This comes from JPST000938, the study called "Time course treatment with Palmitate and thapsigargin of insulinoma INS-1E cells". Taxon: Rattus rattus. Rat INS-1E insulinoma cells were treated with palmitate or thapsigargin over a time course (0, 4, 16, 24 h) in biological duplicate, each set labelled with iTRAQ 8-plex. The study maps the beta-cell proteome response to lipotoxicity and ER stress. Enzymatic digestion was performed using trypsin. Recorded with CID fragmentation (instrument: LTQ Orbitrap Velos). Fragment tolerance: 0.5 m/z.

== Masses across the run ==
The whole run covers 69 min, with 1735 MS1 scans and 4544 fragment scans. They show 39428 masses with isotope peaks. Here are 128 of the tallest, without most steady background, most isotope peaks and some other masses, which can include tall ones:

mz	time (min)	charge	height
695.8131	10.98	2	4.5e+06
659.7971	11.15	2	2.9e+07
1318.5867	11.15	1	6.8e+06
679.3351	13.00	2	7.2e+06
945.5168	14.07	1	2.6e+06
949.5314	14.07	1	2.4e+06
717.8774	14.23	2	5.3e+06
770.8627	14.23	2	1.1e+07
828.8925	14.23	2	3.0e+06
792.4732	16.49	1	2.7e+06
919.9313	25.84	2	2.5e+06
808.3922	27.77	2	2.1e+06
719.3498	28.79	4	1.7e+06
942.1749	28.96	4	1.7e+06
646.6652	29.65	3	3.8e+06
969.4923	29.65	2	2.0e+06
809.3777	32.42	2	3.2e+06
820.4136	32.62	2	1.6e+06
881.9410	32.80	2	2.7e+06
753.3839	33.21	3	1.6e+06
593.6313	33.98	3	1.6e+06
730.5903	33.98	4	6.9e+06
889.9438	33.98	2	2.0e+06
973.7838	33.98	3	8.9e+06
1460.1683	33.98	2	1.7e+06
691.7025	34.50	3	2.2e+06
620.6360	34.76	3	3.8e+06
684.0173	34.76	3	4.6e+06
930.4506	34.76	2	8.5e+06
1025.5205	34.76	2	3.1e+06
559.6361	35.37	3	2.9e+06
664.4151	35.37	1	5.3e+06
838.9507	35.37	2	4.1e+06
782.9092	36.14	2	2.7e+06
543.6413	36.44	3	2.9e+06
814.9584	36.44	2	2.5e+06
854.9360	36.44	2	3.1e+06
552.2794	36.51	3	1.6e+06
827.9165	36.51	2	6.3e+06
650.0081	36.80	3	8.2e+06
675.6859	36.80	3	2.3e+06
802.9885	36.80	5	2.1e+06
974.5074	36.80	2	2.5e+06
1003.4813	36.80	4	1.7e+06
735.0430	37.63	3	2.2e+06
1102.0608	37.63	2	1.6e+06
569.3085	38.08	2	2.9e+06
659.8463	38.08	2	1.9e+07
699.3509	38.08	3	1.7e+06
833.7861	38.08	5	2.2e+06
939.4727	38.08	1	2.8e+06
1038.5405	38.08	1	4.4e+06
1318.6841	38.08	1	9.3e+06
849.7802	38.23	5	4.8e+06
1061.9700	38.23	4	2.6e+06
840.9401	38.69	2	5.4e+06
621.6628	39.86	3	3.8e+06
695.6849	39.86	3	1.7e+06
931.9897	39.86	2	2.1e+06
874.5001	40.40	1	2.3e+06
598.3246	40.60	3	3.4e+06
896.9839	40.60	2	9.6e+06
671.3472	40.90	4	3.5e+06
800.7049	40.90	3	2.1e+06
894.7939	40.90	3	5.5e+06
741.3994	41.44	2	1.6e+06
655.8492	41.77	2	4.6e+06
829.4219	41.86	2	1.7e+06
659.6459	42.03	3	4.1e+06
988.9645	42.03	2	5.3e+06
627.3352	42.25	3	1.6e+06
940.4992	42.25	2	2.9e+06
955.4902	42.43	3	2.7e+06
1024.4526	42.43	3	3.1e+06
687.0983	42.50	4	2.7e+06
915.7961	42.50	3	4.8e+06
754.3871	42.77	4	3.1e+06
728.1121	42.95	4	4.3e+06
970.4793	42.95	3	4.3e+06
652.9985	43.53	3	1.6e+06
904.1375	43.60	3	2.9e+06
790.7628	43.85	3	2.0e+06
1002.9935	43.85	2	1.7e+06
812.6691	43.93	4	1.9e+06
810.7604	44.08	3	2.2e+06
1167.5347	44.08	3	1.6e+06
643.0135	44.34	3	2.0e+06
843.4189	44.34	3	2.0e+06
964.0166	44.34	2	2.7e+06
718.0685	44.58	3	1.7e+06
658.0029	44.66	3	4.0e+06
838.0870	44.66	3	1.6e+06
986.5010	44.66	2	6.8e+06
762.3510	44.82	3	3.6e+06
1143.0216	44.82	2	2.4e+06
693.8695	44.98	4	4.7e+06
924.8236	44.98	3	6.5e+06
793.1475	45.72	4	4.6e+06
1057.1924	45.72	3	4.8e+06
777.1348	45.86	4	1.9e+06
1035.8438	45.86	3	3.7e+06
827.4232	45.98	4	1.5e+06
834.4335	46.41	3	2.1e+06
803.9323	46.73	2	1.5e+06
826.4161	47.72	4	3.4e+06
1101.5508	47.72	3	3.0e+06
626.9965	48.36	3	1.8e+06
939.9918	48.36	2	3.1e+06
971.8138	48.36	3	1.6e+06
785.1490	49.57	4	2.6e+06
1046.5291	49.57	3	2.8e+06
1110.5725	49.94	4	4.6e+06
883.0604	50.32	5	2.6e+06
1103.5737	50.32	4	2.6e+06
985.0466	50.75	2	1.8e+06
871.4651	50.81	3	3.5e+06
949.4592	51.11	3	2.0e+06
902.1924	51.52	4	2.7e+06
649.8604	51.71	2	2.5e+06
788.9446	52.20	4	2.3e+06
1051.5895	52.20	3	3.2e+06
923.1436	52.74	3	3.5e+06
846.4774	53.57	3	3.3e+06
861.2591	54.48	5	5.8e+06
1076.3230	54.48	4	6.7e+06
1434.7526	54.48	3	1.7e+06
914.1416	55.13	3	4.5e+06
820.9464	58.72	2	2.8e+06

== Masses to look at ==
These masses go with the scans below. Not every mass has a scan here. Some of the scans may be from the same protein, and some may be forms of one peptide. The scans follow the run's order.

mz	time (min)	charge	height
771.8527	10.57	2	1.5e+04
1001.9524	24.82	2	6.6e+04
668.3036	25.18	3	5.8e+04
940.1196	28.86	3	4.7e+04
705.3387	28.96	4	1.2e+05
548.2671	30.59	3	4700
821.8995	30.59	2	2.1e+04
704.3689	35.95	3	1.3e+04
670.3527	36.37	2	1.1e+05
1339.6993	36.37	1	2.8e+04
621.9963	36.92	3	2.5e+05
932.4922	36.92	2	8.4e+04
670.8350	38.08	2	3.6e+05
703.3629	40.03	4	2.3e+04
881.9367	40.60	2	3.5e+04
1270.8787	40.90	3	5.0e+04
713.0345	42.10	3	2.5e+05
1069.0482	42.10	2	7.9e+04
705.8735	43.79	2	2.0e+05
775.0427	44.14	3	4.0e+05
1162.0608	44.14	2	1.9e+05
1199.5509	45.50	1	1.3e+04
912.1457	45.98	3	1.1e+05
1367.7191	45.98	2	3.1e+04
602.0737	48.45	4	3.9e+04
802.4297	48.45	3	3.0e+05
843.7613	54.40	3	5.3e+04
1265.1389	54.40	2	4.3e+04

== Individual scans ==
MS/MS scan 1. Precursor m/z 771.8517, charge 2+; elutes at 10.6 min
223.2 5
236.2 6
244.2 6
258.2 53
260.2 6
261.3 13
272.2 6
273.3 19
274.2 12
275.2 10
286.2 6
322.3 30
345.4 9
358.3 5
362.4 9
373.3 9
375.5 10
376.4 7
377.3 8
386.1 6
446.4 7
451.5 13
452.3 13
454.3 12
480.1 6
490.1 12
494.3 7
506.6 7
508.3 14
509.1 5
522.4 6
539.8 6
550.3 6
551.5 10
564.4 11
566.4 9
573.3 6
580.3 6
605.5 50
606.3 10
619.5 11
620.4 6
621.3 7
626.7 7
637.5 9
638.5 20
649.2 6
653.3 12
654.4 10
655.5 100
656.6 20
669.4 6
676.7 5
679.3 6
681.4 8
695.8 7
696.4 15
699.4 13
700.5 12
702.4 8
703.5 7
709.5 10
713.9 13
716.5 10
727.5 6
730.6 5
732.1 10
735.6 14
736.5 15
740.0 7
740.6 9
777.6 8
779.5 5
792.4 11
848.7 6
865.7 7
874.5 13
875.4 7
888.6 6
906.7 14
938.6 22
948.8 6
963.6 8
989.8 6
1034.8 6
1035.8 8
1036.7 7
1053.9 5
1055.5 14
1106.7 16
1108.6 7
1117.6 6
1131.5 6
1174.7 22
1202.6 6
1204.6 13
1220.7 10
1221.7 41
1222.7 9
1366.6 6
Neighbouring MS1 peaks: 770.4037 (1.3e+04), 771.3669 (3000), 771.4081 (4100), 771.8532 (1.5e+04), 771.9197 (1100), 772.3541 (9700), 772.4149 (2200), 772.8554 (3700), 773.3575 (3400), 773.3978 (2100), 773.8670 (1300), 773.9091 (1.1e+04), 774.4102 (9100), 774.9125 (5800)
Identified fragments:
322.3 y2 +M(+15.99)R
508.3 y4 +AD
637.5 y5 +E
938.6 y8 +ATE
362.4 b1 +(+304.21)-G
605.5 b3 +QD
676.7 b4 +A
777.6 b5 +T
906.7 b6 +E
1035.8 b7 +E
1106.7 b8 +A
1221.7 b9 +D
888.6 b6-H2O
509.1 y4 13C
606.3 b3 13C
1222.7 b9 13C
Sequence: (+304.21)-GQDATEEADM(+15.99)R
Match probability: 0.99
Source protein: non-specific serine/threonine protein kinase (Nek1, D3ZB99, Rattus norvegicus)

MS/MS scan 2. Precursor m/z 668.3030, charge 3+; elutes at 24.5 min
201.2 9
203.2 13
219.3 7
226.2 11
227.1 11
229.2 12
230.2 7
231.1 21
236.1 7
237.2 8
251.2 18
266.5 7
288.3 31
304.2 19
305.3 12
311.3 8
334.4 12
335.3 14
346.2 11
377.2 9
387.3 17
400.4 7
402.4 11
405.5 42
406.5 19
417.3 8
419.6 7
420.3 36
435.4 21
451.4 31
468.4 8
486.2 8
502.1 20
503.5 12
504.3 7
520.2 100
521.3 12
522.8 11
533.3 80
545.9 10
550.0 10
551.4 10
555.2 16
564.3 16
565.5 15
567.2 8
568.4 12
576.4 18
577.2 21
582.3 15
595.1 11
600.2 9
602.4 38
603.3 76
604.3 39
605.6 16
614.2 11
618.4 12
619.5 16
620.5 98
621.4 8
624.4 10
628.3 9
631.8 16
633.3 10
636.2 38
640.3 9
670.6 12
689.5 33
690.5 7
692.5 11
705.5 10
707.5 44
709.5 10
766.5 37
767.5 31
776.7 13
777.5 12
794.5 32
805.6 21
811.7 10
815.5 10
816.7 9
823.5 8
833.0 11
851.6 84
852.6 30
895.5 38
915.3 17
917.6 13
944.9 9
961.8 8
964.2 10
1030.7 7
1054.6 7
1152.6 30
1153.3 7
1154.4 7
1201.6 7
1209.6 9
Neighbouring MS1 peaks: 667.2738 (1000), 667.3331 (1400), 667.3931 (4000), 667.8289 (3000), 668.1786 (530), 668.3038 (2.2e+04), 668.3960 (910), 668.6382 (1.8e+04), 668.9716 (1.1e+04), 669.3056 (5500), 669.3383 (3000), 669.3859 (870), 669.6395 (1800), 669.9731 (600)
Identified fragments:
304.2 y2 +ER
405.5 y3 +T
203.2 y3^2
520.2 y4 +D
334.4 y5^2 +M(+15.99)
766.5 y6 +V
895.5 y7 +E
1152.6 y9 +PC(+57.02)
577.2 y9^2
1209.6 y10 +G
605.6 y10^2
692.5 y12^2 +SS
420.3 b1 +(+304.21)-D
533.3 b2 +I
620.5 b3 +S
707.5 b4 +S
794.5 b5 +S
851.6 b6 +G
555.2 b8^2 +PC(+57.02)
619.5 b9^2 +E
915.3 b14^2
387.3 y3-H2O
602.4 b3-H2O
689.5 b4-H2O
823.5 a6
521.3 y4 13C
621.4 b3 13C
690.5 b4-H2O 13C
852.6 b6 13C
Sequence: (+304.21)-DISSSGPC(+57.02)EVM(+15.99)DTER
Match probability: 0.99
Source protein: peptidylprolyl isomerase (Fkbp15, A0A8I6A7U0, Rattus norvegicus)

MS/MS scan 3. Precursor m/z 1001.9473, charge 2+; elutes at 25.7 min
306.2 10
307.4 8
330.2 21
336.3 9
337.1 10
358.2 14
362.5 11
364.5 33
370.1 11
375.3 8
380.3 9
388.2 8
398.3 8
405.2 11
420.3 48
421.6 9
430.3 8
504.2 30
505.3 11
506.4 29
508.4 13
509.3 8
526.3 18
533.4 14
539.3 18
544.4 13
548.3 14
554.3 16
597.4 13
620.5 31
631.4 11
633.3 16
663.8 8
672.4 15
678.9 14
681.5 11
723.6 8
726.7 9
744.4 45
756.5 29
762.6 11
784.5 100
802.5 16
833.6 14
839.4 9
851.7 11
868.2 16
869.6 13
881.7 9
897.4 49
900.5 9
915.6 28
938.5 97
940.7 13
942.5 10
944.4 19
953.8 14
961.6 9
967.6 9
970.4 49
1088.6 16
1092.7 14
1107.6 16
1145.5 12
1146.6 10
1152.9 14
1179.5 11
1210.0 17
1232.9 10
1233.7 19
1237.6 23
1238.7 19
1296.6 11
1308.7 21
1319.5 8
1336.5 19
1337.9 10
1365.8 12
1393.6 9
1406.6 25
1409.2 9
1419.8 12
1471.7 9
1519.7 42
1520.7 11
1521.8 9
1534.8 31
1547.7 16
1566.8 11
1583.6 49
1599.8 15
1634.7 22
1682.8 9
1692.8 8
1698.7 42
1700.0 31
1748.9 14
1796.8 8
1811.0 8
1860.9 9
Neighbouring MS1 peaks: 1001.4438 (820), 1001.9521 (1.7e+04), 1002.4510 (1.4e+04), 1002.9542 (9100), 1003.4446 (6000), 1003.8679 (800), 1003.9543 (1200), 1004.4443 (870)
The same neutral mass as scan 2, at another charge. Shared peaks include that scan's b1, b2, b3, b6 and y3.
Identified fragments:
405.2 y3 +TER
1296.6 y11
1583.6 y14 +ISS
420.3 b1 +(+304.21)-D
533.4 b2 +I
620.5 b3 +S
851.7 b6 +SSG
1237.6 b9 +PC(+57.02)E
1336.5 b10 +V
1700.0 b13 +M(+15.99)DT
388.2 y3-NH3
833.6 b6-H2O
1319.5 b10-NH3
1238.7 b9 13C
Sequence: (+304.21)-DISSSGPC(+57.02)EVM(+15.99)DTER
Match probability: 0.90
Source protein: peptidylprolyl isomerase (Fkbp15, A0A8I6A7U0, Rattus norvegicus)

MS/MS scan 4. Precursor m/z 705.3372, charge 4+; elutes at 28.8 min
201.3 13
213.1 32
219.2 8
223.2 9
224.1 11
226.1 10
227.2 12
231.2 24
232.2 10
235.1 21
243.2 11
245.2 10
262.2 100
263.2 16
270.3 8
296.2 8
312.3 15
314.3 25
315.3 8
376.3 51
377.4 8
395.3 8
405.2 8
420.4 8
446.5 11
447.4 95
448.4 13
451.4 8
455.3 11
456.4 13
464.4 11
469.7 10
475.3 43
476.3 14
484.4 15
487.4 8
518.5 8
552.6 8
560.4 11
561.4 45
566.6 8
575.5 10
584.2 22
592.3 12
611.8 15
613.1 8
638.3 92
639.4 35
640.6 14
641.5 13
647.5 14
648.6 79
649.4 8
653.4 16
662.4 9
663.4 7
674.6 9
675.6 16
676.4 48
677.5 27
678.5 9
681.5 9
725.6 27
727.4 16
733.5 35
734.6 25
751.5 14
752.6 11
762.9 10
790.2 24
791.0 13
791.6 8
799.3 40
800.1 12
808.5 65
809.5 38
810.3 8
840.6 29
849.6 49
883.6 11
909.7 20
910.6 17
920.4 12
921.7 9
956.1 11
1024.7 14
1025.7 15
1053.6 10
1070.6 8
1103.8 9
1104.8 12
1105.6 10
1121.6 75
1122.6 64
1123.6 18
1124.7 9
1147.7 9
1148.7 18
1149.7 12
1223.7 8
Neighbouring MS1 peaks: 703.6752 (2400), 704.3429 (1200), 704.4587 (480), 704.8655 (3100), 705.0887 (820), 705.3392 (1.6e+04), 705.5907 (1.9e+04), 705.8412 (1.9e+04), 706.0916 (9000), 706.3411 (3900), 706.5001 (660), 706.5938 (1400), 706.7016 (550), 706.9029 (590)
Identified fragments:
312.3 y2 +HR
475.3 y3 +Y
638.3 y4 +Y
751.5 y5 +L
808.5 y6 +G
455.3 y7^2 +T
1024.7 y8 +D
1121.6 y9 +P
561.4 y9^2
676.4 y11^2 +ET
451.4 y11^3
883.6 y15^2
376.3 b1 +(+304.21)-A
447.4 b2 +A
681.5 b4 +PH
1053.6 b7 +QED
648.6 b9^2 +NQ
799.3 b12^2 +ATE
849.6 b13^2 +T
733.5 y5-H2O
725.6 b11-H2O^2
840.6 b13-H2O^2
653.4 a4
377.4 b1 13C
448.4 b2 13C
476.3 y3 13C
639.4 y4 13C
1122.6 y9 13C
Sequence: (+304.21)-AAPHQEDNQATETPDTGLYYHR
Match probability: 0.99
Source protein: Nucleobindin-1 (Nucb1, Q63083, Rattus norvegicus)

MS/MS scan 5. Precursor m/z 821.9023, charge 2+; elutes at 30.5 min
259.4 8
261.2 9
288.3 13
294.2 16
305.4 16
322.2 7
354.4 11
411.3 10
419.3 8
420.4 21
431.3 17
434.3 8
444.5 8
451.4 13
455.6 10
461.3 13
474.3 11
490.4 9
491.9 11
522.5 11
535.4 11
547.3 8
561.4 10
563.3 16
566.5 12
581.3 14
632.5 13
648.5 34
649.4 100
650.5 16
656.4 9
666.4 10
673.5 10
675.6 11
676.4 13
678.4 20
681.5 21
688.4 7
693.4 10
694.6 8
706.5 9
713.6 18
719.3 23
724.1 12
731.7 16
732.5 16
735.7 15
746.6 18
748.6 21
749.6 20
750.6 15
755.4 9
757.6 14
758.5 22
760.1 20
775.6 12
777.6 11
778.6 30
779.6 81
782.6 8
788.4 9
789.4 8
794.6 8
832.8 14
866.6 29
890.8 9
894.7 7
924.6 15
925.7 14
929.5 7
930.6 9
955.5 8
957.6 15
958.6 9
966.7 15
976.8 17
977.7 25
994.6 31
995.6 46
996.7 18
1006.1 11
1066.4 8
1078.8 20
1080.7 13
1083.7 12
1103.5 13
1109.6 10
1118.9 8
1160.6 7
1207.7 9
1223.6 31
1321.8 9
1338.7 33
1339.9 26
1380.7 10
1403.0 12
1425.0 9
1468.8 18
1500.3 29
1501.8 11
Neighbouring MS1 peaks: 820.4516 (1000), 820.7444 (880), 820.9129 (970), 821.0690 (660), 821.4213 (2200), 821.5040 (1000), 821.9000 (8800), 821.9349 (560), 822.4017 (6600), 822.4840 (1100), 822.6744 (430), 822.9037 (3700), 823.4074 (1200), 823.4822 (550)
Identified fragments:
490.4 y4
561.4 y5 +A
648.5 y6 +S
719.3 y7 +A
866.6 y8 +F
994.6 y9 +Q
1109.6 y10 +N(+0.98)
1223.6 y11 +N
420.4 b1 +(+304.21)-D
649.4 b3 +NN(+0.98)
777.6 b4 +Q
924.6 b5 +F
995.6 b6 +A
1468.8 b11
632.5 b3-NH3
650.5 b3 13C
996.7 b6 13C
Sequence: (+304.21)-DNN(+0.98)QFASASLDR
Match probability: 0.85
Other possibilities: (+304.21)-DN(+0.98)NQFASASLDR (prob. 0.15)
Same sequence; the site is what is uncertain.
Source protein: Coatomer subunit beta' (Copb2, O35142, Rattus norvegicus)

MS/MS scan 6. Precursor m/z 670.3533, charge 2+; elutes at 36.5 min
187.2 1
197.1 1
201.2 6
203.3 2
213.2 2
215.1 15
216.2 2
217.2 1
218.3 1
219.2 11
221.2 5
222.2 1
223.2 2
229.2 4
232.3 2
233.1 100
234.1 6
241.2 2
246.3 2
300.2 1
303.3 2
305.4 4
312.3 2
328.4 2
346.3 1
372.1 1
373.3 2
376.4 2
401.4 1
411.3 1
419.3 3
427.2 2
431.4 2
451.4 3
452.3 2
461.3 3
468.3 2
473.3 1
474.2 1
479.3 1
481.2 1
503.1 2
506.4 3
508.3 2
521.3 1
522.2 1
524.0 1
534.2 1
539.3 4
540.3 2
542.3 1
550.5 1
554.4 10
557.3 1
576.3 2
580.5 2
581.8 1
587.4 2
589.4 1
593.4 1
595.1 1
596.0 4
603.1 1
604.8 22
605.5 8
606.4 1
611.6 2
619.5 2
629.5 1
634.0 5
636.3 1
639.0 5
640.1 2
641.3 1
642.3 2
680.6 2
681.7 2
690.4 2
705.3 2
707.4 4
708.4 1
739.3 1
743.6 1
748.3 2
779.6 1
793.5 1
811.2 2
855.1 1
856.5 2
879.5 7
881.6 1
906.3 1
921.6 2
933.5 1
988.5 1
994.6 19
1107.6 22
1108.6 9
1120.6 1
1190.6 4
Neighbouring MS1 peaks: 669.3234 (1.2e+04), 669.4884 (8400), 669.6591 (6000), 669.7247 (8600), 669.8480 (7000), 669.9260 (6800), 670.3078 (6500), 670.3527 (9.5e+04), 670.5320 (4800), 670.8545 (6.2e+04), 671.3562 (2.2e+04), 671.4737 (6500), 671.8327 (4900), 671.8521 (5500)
Identified fragments:
233.1 y2 +TI
461.3 y4 +DI
921.6 y9
419.3 b1 +(+304.21)-N
506.4 b2 +S
707.4 b4 +SN
879.5 b6 +TA
994.6 b7 +D
1107.6 b8 +I
215.1 y2-H2O
576.3 b3-NH3
1190.6 b9-H2O
708.4 b4 13C
1108.6 b8 13C
Sequence: (+304.21)-NSSNTADITI
Match probability: 0.99
Source protein: Cell cycle control protein 50A (Tmem30a, Q6AY41, Rattus norvegicus)

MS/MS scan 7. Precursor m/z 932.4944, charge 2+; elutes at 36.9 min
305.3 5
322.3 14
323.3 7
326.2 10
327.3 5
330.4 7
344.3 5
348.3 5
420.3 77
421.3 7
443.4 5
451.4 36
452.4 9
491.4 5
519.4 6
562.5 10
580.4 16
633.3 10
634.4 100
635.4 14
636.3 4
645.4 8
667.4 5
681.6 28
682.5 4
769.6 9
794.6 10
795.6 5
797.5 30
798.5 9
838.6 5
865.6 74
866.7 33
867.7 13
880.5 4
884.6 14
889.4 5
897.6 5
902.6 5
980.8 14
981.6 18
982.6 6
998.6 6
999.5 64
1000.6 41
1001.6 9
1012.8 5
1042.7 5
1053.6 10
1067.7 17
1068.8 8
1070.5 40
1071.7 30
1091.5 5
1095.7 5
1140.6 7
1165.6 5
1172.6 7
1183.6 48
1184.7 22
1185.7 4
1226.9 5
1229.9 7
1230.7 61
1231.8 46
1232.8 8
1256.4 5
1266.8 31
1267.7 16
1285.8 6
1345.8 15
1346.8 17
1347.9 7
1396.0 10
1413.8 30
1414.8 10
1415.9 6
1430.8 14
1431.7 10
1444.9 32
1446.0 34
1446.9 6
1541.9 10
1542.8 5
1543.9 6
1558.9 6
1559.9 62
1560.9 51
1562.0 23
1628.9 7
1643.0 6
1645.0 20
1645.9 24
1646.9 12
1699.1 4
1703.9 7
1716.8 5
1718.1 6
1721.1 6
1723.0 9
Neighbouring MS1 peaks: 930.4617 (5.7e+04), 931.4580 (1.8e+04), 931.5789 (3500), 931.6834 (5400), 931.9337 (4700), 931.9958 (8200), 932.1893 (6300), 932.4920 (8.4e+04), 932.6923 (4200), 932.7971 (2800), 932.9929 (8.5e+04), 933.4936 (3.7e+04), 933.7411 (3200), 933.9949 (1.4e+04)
Identified fragments:
451.4 y1 +K(+304.21)
580.4 y2 +E
681.6 y3 +T
794.6 y4 +L
865.6 y5 +A
980.8 y6 +D
1067.7 y7 +S
1230.7 y8 +Y
1345.8 y9 +D
1444.9 y10 +V
420.3 b1 +(+304.21)-D
519.4 b2 +V
634.4 b3 +D
797.5 b4 +Y
884.6 b5 +S
999.5 b6 +D
1070.5 b7 +A
1183.6 b8 +L
1413.8 b10 +TE
562.5 y2-H2O
981.6 b6-H2O
1165.6 b8-H2O
491.4 a2
421.3 b1 13C
452.4 y1 13C
635.4 b3 13C
682.5 y3 13C
795.6 y4 13C
798.5 b4 13C
866.7 y5 13C
982.6 b6-H2O 13C
1000.6 b6 13C
1068.8 y7 13C
1071.7 b7 13C
1184.7 b8 13C
1231.8 y8 13C
1414.8 b10 13C
1446.0 y10 13C
Sequence: (+304.21)-DVDYSDALTEK(+304.21)
Match probability: 0.99
Source protein: SWI/SNF-related matrix-associated actin-dependent regulator of chromatin a2 (Smarca2, Q6DUH4, Rattus norvegicus)

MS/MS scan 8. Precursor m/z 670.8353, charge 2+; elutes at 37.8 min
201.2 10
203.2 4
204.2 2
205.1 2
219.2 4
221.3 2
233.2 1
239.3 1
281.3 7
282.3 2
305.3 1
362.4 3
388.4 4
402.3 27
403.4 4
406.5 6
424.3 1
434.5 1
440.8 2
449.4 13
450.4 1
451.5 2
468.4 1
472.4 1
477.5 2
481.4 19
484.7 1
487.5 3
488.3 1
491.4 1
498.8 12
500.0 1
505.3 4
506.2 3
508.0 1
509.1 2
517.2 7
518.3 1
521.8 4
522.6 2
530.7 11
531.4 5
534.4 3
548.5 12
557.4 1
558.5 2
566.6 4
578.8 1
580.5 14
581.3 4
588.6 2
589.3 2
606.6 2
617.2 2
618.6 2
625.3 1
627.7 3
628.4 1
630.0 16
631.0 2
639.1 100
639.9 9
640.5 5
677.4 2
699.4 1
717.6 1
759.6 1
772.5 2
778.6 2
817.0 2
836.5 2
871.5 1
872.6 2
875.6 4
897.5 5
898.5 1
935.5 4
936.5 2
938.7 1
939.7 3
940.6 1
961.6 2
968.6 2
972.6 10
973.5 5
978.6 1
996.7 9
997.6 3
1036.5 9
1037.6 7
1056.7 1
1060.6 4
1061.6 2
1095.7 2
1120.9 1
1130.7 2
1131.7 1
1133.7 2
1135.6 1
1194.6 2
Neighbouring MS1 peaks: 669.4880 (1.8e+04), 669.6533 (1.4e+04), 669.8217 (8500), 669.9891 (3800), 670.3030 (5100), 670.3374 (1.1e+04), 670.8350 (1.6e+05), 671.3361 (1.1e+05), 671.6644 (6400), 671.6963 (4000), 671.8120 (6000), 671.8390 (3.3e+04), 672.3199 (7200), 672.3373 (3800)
Identified fragments: -
Sequence: unidentified

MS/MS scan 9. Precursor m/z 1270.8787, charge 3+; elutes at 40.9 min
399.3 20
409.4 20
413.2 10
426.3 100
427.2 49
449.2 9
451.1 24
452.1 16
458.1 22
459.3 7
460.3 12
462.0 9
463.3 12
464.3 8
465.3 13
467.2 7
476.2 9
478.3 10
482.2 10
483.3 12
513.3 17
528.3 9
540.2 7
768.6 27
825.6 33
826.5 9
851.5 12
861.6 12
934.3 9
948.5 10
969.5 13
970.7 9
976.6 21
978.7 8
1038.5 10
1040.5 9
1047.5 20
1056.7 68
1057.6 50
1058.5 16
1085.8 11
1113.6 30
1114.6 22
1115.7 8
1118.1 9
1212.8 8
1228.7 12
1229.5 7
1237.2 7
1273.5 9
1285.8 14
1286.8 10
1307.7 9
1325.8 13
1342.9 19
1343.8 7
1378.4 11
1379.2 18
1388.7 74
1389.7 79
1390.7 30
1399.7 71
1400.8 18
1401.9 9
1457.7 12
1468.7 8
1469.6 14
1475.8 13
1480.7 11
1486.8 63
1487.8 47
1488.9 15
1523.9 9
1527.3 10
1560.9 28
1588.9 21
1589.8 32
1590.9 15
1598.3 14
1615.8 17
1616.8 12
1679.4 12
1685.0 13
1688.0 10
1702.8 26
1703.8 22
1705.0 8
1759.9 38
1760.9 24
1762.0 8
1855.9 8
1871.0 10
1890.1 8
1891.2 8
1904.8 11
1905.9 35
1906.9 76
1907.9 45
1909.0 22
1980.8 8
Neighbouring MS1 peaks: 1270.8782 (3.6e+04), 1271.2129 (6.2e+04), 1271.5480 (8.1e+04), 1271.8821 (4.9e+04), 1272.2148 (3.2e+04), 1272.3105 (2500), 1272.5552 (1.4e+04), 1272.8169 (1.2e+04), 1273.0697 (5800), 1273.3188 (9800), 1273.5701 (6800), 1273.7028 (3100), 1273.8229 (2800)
Identified fragments:
426.3 y4
513.3 y5 +S
768.6 y8 +PSA
825.6 y9 +G
969.5 y11 +GS
1056.7 y12 +S
1228.7 y14 +GD
1285.8 y15 +G
1342.9 y16 +G
1399.7 y17 +G
1486.8 y18 +S
1615.8 y19 +E
1759.9 y21 +GS
1906.9 y22 +F
1560.9 y32^2
399.3 b4
528.3 b5 +E
976.6 b8 +YER
1113.6 b9 +H
1388.7 b11 +C(+57.02)D
1475.8 b12 +S
1588.9 b13 +I
1904.8 b16 +NSD
1378.4 b26^2
409.4 y4-NH3
1468.7 y18-H2O
1457.7 b12-H2O
1702.8 y20 or b14
826.5 y9 13C
970.7 y11 13C
1057.6 y12 13C
1114.6 b9 13C
1286.8 y15 13C
1343.8 y16 13C
1389.7 b11 13C
1400.8 y17 13C
1487.8 y18 13C
1616.8 y19 13C
1760.9 y21 13C
1907.9 y22 13C
Sequence: (+42.01)-SVLGEYERHC(+57.02)DSINSDFGSESGGGGDSGSGPSASPGPR
Match probability: 0.99
Source protein: Serine/threonine-protein kinase Nek9 (Nek9, A0A8I6AQL7, Rattus norvegicus)

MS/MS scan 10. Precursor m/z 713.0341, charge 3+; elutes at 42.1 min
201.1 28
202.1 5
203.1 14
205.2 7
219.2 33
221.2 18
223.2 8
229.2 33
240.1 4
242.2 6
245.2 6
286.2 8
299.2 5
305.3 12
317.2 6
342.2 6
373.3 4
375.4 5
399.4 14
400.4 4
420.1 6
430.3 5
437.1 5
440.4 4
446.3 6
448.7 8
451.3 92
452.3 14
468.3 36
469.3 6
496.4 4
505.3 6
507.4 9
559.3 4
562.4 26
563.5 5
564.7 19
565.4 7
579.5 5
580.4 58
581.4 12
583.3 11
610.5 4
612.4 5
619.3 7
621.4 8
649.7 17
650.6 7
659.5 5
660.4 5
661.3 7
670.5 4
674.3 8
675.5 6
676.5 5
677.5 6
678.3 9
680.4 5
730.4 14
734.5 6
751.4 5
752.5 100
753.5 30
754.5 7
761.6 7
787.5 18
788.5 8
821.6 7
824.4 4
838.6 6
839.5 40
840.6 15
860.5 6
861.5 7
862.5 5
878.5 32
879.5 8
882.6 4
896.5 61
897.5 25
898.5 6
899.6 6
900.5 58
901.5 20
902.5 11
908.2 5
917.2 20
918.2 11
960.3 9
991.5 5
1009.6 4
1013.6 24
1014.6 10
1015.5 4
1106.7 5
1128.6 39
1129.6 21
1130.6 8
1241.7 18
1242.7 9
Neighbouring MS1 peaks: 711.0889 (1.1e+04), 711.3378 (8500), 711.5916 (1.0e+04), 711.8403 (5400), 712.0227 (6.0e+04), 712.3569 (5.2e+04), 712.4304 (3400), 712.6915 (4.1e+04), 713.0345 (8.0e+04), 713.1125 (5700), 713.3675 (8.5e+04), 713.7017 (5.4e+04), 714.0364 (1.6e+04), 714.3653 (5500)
Identified fragments:
451.3 y1 +K(+304.21)
580.4 y2 +E
752.5 y4 +GD
839.5 y5 +S
896.5 y6 +G
1009.6 y7 +L
505.3 y7^2
468.3 b1 +(+304.21)-Y
583.3 b2 +D
730.4 b3 +M(+15.99)
787.5 b4 +G
900.5 b5 +I
1013.6 b6 +L
507.4 b6^2
1128.6 b7 +D
564.7 b7^2
1241.7 b8 +L
621.4 b8^2
562.4 y2-H2O
677.5 y3-H2O
678.3 y3-NH3
878.5 y6-H2O
991.5 y7-H2O
882.6 b5-H2O
440.4 a1
452.3 y1 13C
469.3 b1 13C
563.5 y2-H2O 13C
581.4 y2 13C
753.5 y4 13C
788.5 b4 13C
840.6 y5 13C
897.5 y6 13C
901.5 b5 13C
1014.6 b6 13C
1129.6 b7 13C
1242.7 b8 13C
Sequence: (+304.21)-YDM(+15.99)GILDLGSGDEK(+304.21)
Match probability: 0.99
Source protein: Protein strawberry notch homolog 1 (Sbno1, Q5BJL5, Rattus norvegicus)

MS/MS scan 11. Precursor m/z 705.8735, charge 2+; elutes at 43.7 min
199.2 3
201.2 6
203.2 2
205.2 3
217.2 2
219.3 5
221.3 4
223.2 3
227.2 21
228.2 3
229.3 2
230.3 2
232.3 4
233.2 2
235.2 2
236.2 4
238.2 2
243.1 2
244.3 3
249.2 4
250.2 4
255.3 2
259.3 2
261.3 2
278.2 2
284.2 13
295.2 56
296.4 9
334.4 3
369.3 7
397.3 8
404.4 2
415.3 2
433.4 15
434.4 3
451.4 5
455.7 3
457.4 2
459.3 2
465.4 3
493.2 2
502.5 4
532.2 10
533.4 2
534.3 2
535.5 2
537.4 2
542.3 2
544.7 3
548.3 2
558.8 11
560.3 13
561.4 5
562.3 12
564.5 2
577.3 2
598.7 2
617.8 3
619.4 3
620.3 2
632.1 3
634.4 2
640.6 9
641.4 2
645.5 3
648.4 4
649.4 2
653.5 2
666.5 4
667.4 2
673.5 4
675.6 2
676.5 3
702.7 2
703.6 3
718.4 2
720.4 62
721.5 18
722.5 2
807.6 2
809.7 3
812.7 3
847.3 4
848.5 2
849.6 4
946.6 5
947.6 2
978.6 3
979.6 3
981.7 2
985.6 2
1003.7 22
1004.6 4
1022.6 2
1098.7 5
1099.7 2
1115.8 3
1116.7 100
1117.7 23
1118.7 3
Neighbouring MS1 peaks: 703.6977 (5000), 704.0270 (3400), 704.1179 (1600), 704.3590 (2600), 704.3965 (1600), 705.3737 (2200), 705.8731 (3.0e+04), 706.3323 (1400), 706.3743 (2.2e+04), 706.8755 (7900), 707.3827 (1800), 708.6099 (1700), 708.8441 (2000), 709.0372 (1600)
Identified fragments:
295.2 y2 +YL
465.4 y4 +GL
978.6 y9
433.4 b1 +(+304.21)-Q
562.3 b2 +E
619.4 b3 +G
720.4 b4 +T
946.6 b6 +PE
1003.7 b7 +G
1116.7 b8 +L
985.6 b7-H2O
1098.7 b8-H2O
434.4 b1 13C
620.3 b3 13C
721.5 b4 13C
947.6 b6 13C
1004.6 b7 13C
1117.7 b8 13C
Sequence: (+304.21)-QEGTPEGLYL
Match probability: 0.99
Source protein: 26S proteasome regulatory subunit 4 (Psmc1, P62193, Rattus norvegicus)

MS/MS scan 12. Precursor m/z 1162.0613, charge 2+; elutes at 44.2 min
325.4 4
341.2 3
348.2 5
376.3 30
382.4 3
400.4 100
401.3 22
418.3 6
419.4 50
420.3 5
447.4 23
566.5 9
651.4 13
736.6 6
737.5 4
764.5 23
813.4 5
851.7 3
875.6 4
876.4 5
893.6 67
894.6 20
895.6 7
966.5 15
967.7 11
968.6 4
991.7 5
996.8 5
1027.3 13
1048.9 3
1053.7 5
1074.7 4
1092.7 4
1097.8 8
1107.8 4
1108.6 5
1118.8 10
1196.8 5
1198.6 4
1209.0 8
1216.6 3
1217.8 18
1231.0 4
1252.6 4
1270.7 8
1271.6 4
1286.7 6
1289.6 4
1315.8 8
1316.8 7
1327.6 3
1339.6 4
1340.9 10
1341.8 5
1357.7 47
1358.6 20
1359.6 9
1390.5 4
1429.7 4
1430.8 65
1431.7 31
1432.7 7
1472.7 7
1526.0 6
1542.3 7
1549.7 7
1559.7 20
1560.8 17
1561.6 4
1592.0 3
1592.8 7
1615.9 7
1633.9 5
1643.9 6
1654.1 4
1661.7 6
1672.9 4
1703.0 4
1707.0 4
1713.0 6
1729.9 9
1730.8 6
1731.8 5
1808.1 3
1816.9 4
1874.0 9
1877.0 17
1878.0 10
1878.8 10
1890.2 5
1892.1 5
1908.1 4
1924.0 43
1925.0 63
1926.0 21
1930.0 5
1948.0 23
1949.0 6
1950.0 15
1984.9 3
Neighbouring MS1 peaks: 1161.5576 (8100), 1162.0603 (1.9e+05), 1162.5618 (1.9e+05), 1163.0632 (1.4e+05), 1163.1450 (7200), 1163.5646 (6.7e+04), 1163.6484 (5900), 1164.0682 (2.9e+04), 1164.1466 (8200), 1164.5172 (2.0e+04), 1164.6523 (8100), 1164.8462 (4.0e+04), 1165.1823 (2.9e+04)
Identified fragments:
400.4 y3 +PQR
893.6 y8
1270.7 y11 +YVD
1357.7 y12 +S
1472.7 y13 +D
1559.7 y14 +S
1672.9 y15 +I
1729.9 y16 +G
1877.0 y17 +F
1948.0 y18 +A
376.3 b1 +(+304.21)-A
447.4 b2 +A
651.4 b4 +FG
764.5 b5 +I
851.7 b6 +S
966.5 b7 +D
1053.7 b8 +S
1216.6 b9 +Y
1315.8 b10 +V
1430.8 b11 +D
1924.0 b16
382.4 y3-H2O
876.4 y8-NH3
1252.6 y11-H2O
1339.6 y12-H2O
1930.0 y18-H2O
1198.6 b9-H2O
1643.9 b14-H2O
419.4 a2
566.5 a3
736.6 a5
1633.9 a14
401.3 y3 13C
894.6 y8 13C
967.7 b7 13C
1271.6 y11 13C
1316.8 b10 13C
1358.6 y12 13C
1431.7 b11 13C
1560.8 y14 13C
1730.8 y16 13C
1878.0 y17 13C
1925.0 b16 13C
1949.0 y18 13C
Sequence: (+304.21)-AAFGISDSYVDGSSFDPQR
Match probability: 0.99
Source protein: Serine/arginine repetitive matrix 2 (Srrm2, A0A8I6A2Y2, Rattus norvegicus)

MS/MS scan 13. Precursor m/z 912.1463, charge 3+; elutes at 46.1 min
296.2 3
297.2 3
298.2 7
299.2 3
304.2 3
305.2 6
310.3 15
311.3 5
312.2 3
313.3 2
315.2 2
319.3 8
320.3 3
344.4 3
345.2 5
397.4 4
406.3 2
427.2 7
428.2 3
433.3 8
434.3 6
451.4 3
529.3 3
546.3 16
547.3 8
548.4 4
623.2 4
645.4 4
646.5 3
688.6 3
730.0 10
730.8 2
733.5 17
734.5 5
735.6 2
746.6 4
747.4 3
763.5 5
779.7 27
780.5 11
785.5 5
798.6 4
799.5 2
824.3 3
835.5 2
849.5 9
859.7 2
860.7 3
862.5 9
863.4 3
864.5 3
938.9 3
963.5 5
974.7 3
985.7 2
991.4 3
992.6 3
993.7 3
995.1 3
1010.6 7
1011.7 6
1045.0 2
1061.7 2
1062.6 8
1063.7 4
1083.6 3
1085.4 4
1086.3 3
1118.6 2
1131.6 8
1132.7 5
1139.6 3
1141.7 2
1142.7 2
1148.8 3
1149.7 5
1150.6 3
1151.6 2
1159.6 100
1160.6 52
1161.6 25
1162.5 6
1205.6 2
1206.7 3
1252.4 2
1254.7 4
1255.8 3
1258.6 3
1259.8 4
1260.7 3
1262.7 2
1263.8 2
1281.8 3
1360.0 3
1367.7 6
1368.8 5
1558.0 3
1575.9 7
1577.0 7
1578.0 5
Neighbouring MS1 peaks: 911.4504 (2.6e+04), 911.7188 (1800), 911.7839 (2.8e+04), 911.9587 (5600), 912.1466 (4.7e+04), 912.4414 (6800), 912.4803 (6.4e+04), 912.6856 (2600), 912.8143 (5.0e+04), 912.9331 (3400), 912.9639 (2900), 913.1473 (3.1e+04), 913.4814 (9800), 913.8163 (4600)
Identified fragments:
345.2 y3 +AVR
733.5 y7
862.5 y8 +E
1159.6 y11 +PAE
1258.6 y12 +V
406.3 b1 +(+304.21)-T
835.5 b5
963.5 b6 +Q
1149.7 b8 +VS
1262.7 b9 +I
1575.9 b12 +LTV
1131.6 b8-H2O
730.0 b11-H2O^2
779.7 b12-H2O^2
1062.6 y10 or b7
734.5 y7 13C
863.4 y8 13C
1150.6 b8 13C
1160.6 y11 13C
1263.8 b9 13C
1577.0 b12 13C
Sequence: (+304.21)-TDADQQVSILTVPAEEPGSFAVR
Match probability: 0.99
Source protein: Rab proteins geranylgeranyltransferase component A (Chm, G3V607, Rattus norvegicus)

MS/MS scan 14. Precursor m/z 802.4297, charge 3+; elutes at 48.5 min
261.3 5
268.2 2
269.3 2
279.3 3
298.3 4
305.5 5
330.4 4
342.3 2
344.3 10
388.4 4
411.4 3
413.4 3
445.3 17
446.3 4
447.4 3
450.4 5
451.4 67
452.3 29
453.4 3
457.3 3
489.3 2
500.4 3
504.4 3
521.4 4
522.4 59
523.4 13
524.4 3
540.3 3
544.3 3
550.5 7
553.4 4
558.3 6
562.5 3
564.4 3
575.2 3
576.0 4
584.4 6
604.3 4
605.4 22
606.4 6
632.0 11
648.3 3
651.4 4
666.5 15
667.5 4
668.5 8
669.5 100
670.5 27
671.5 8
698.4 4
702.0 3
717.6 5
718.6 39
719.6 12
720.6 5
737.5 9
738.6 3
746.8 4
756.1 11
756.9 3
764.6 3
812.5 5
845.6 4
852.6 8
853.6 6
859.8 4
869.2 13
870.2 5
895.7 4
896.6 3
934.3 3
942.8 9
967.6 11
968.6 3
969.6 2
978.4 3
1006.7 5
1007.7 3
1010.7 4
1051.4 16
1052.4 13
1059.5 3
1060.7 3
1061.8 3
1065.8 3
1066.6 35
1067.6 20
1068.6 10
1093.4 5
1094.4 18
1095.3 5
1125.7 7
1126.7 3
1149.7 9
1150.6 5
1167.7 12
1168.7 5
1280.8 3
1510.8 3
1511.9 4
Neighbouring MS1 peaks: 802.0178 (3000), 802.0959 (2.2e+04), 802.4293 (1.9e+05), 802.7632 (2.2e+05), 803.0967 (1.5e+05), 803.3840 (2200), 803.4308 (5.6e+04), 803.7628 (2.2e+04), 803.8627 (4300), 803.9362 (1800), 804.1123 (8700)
Identified fragments:
451.4 y1 +K(+304.21)
522.4 y2 +A
669.5 y3 +M(+15.99)
895.7 y5 +LI
1010.7 y6 +D
1125.7 y7 +D
553.4 b2 +(+304.21)-M(+15.99)T
666.5 b3 +L
737.5 b4 +A
852.6 b5 +D
967.6 b6 +D
1066.6 b7 +V
1167.7 b8 +T
584.4 b8^2
1280.8 b9 +L
698.4 b10^2 +D
1510.8 b11 +D
756.1 b11^2
812.5 b12^2 +L
869.2 b13^2 +I
942.8 b14^2 +M(+15.99)
504.4 y2-H2O
651.4 y3-H2O
1149.7 b8-H2O
632.0 b9-H2O^2
523.4 y2 13C
667.5 b3 13C
738.6 b4 13C
896.6 y5 13C
1067.6 b7 13C
1126.7 y7 13C
1150.6 b8-H2O 13C
1168.7 b8 13C
Sequence: (+304.21)-M(+15.99)TLADDVTLDDLIM(+15.99)AK(+304.21)
Match probability: 0.99
Source protein: 26S proteasome regulatory subunit 4 (Psmc1, P62193, Rattus norvegicus)

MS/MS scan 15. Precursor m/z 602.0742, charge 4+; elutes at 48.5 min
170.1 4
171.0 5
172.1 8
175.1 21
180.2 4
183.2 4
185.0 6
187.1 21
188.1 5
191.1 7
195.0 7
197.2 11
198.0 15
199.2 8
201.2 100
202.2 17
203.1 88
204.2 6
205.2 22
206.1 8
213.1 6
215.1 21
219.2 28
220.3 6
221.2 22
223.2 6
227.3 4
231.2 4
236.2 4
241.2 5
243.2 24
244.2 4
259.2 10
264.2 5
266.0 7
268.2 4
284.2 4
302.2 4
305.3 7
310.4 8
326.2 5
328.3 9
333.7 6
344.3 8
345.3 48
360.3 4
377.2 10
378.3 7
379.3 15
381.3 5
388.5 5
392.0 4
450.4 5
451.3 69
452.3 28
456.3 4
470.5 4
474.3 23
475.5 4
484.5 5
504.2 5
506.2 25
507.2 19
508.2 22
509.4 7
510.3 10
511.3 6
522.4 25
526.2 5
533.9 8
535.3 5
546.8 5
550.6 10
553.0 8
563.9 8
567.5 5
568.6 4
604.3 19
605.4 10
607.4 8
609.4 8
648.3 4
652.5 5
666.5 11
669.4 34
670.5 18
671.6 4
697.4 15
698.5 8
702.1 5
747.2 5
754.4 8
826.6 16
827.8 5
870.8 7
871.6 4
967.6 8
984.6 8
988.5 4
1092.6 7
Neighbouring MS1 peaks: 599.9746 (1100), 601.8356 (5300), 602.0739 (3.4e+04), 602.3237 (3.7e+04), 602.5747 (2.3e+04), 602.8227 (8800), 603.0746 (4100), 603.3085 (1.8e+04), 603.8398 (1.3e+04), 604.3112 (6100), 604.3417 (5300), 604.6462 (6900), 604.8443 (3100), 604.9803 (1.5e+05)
The same neutral mass as scan 14, in a different charge state and at about the same time. Shared peaks include that scan's b3, b6, y1, y2 and y3.
Identified fragments:
451.3 y1 +K(+304.21)
522.4 y2 +A
669.4 y3 +M(+15.99)
666.5 b3 +(+304.21)-M(+15.99)TL
967.6 b6 +ADD
535.3 b2-H2O
648.3 b3-H2O
Sequence: (+304.21)-M(+15.99)TLADDVTLDDLIM(+15.99)AK(+304.21)
Match probability: 0.99
Source protein: 26S proteasome regulatory subunit 4 (Psmc1, P62193, Rattus norvegicus)

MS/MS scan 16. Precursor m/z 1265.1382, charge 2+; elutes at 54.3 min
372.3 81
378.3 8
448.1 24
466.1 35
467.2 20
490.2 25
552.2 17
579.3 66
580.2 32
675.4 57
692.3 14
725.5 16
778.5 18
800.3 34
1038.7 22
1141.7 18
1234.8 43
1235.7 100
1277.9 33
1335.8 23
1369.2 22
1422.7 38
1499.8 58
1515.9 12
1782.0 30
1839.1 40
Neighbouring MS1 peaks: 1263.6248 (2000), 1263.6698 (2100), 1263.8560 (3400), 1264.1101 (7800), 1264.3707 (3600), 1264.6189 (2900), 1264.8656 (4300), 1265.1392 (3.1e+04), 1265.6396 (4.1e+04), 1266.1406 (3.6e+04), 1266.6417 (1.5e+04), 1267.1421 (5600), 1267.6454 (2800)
Identified fragments:
1038.7 y6
1234.8 y8 +PV
1335.8 y9 +T
1422.7 y10 +S
466.1 b3 +(+42.01)-M(+15.99)EF
579.3 b4 +L
692.3 b5 +L
448.1 b3-H2O
580.2 b4 13C
Sequence: (+42.01)-M(+15.99)EFLLGNPFSTPVGQC(+57.02)LEK(+304.21)
Match probability: 0.90
Source protein: Target of myb1 like 2 membrane trafficking protein (Tom1l2, A0A8I5ZP70, Rattus norvegicus)

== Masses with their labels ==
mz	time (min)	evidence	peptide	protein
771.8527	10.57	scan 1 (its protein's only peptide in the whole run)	(+304.21)-GQDATEEADM(+15.99)R	Nek1 (rests on one peptide)
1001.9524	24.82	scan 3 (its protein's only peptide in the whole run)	(+304.21)-DISSSGPC(+57.02)EVM(+15.99)DTER	Fkbp15 (rests on one peptide)
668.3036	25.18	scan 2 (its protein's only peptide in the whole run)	(+304.21)-DISSSGPC(+57.02)EVM(+15.99)DTER	Fkbp15 (rests on one peptide)
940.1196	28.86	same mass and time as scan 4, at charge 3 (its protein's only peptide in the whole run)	(+304.21)-AAPHQEDNQATETPDTGLYYHR	Nucb1 (rests on one peptide)
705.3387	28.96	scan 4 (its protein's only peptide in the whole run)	(+304.21)-AAPHQEDNQATETPDTGLYYHR	Nucb1 (rests on one peptide)
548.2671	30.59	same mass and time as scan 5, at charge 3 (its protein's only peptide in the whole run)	(+304.21)-DNN(+0.98)QFASASLDR (site uncertain)	Copb2 (rests on one peptide)
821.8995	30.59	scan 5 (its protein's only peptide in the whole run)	(+304.21)-DNN(+0.98)QFASASLDR (site uncertain)	Copb2 (rests on one peptide)
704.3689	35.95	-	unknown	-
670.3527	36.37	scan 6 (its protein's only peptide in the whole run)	(+304.21)-NSSNTADITI	Tmem30a (rests on one peptide)
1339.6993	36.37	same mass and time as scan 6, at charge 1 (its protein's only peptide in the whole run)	(+304.21)-NSSNTADITI	Tmem30a (rests on one peptide)
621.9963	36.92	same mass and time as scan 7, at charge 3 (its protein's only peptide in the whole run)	(+304.21)-DVDYSDALTEK(+304.21)	Smarca2 (rests on one peptide)
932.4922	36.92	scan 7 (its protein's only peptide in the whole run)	(+304.21)-DVDYSDALTEK(+304.21)	Smarca2 (rests on one peptide)
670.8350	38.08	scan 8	unknown	-
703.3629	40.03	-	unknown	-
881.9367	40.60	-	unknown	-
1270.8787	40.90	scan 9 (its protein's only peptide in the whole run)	(+42.01)-SVLGEYERHC(+57.02)DSINSDFGSESGGGGDSGSGPSASPGPR	Nek9 (rests on one peptide)
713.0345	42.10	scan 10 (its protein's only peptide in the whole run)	(+304.21)-YDM(+15.99)GILDLGSGDEK(+304.21)	Sbno1 (rests on one peptide)
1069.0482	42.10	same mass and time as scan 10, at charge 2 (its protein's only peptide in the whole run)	(+304.21)-YDM(+15.99)GILDLGSGDEK(+304.21)	Sbno1 (rests on one peptide)
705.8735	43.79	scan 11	(+304.21)-QEGTPEGLYL	Psmc1
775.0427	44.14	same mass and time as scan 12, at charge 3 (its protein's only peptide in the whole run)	(+304.21)-AAFGISDSYVDGSSFDPQR	Srrm2 (rests on one peptide)
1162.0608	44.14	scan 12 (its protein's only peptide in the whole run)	(+304.21)-AAFGISDSYVDGSSFDPQR	Srrm2 (rests on one peptide)
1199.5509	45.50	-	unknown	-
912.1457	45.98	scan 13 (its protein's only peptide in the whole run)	(+304.21)-TDADQQVSILTVPAEEPGSFAVR	Chm (rests on one peptide)
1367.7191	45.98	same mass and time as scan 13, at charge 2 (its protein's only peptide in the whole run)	(+304.21)-TDADQQVSILTVPAEEPGSFAVR	Chm (rests on one peptide)
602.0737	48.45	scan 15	(+304.21)-M(+15.99)TLADDVTLDDLIM(+15.99)AK(+304.21)	Psmc1
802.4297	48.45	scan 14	(+304.21)-M(+15.99)TLADDVTLDDLIM(+15.99)AK(+304.21)	Psmc1
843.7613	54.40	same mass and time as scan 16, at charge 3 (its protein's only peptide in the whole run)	(+42.01)-M(+15.99)EFLLGNPFSTPVGQC(+57.02)LEK(+304.21)	Tom1l2 (rests on one peptide)
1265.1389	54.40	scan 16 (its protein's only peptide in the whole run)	(+42.01)-M(+15.99)EFLLGNPFSTPVGQC(+57.02)LEK(+304.21)	Tom1l2 (rests on one peptide)

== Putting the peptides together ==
- Scans 11, 14 and 15: 2 peptides of 26S proteasome regulatory subunit 4 (Psmc1, P62193, Rattus norvegicus). These scans cover residues 372-387 and 431-440 of its 440 residues.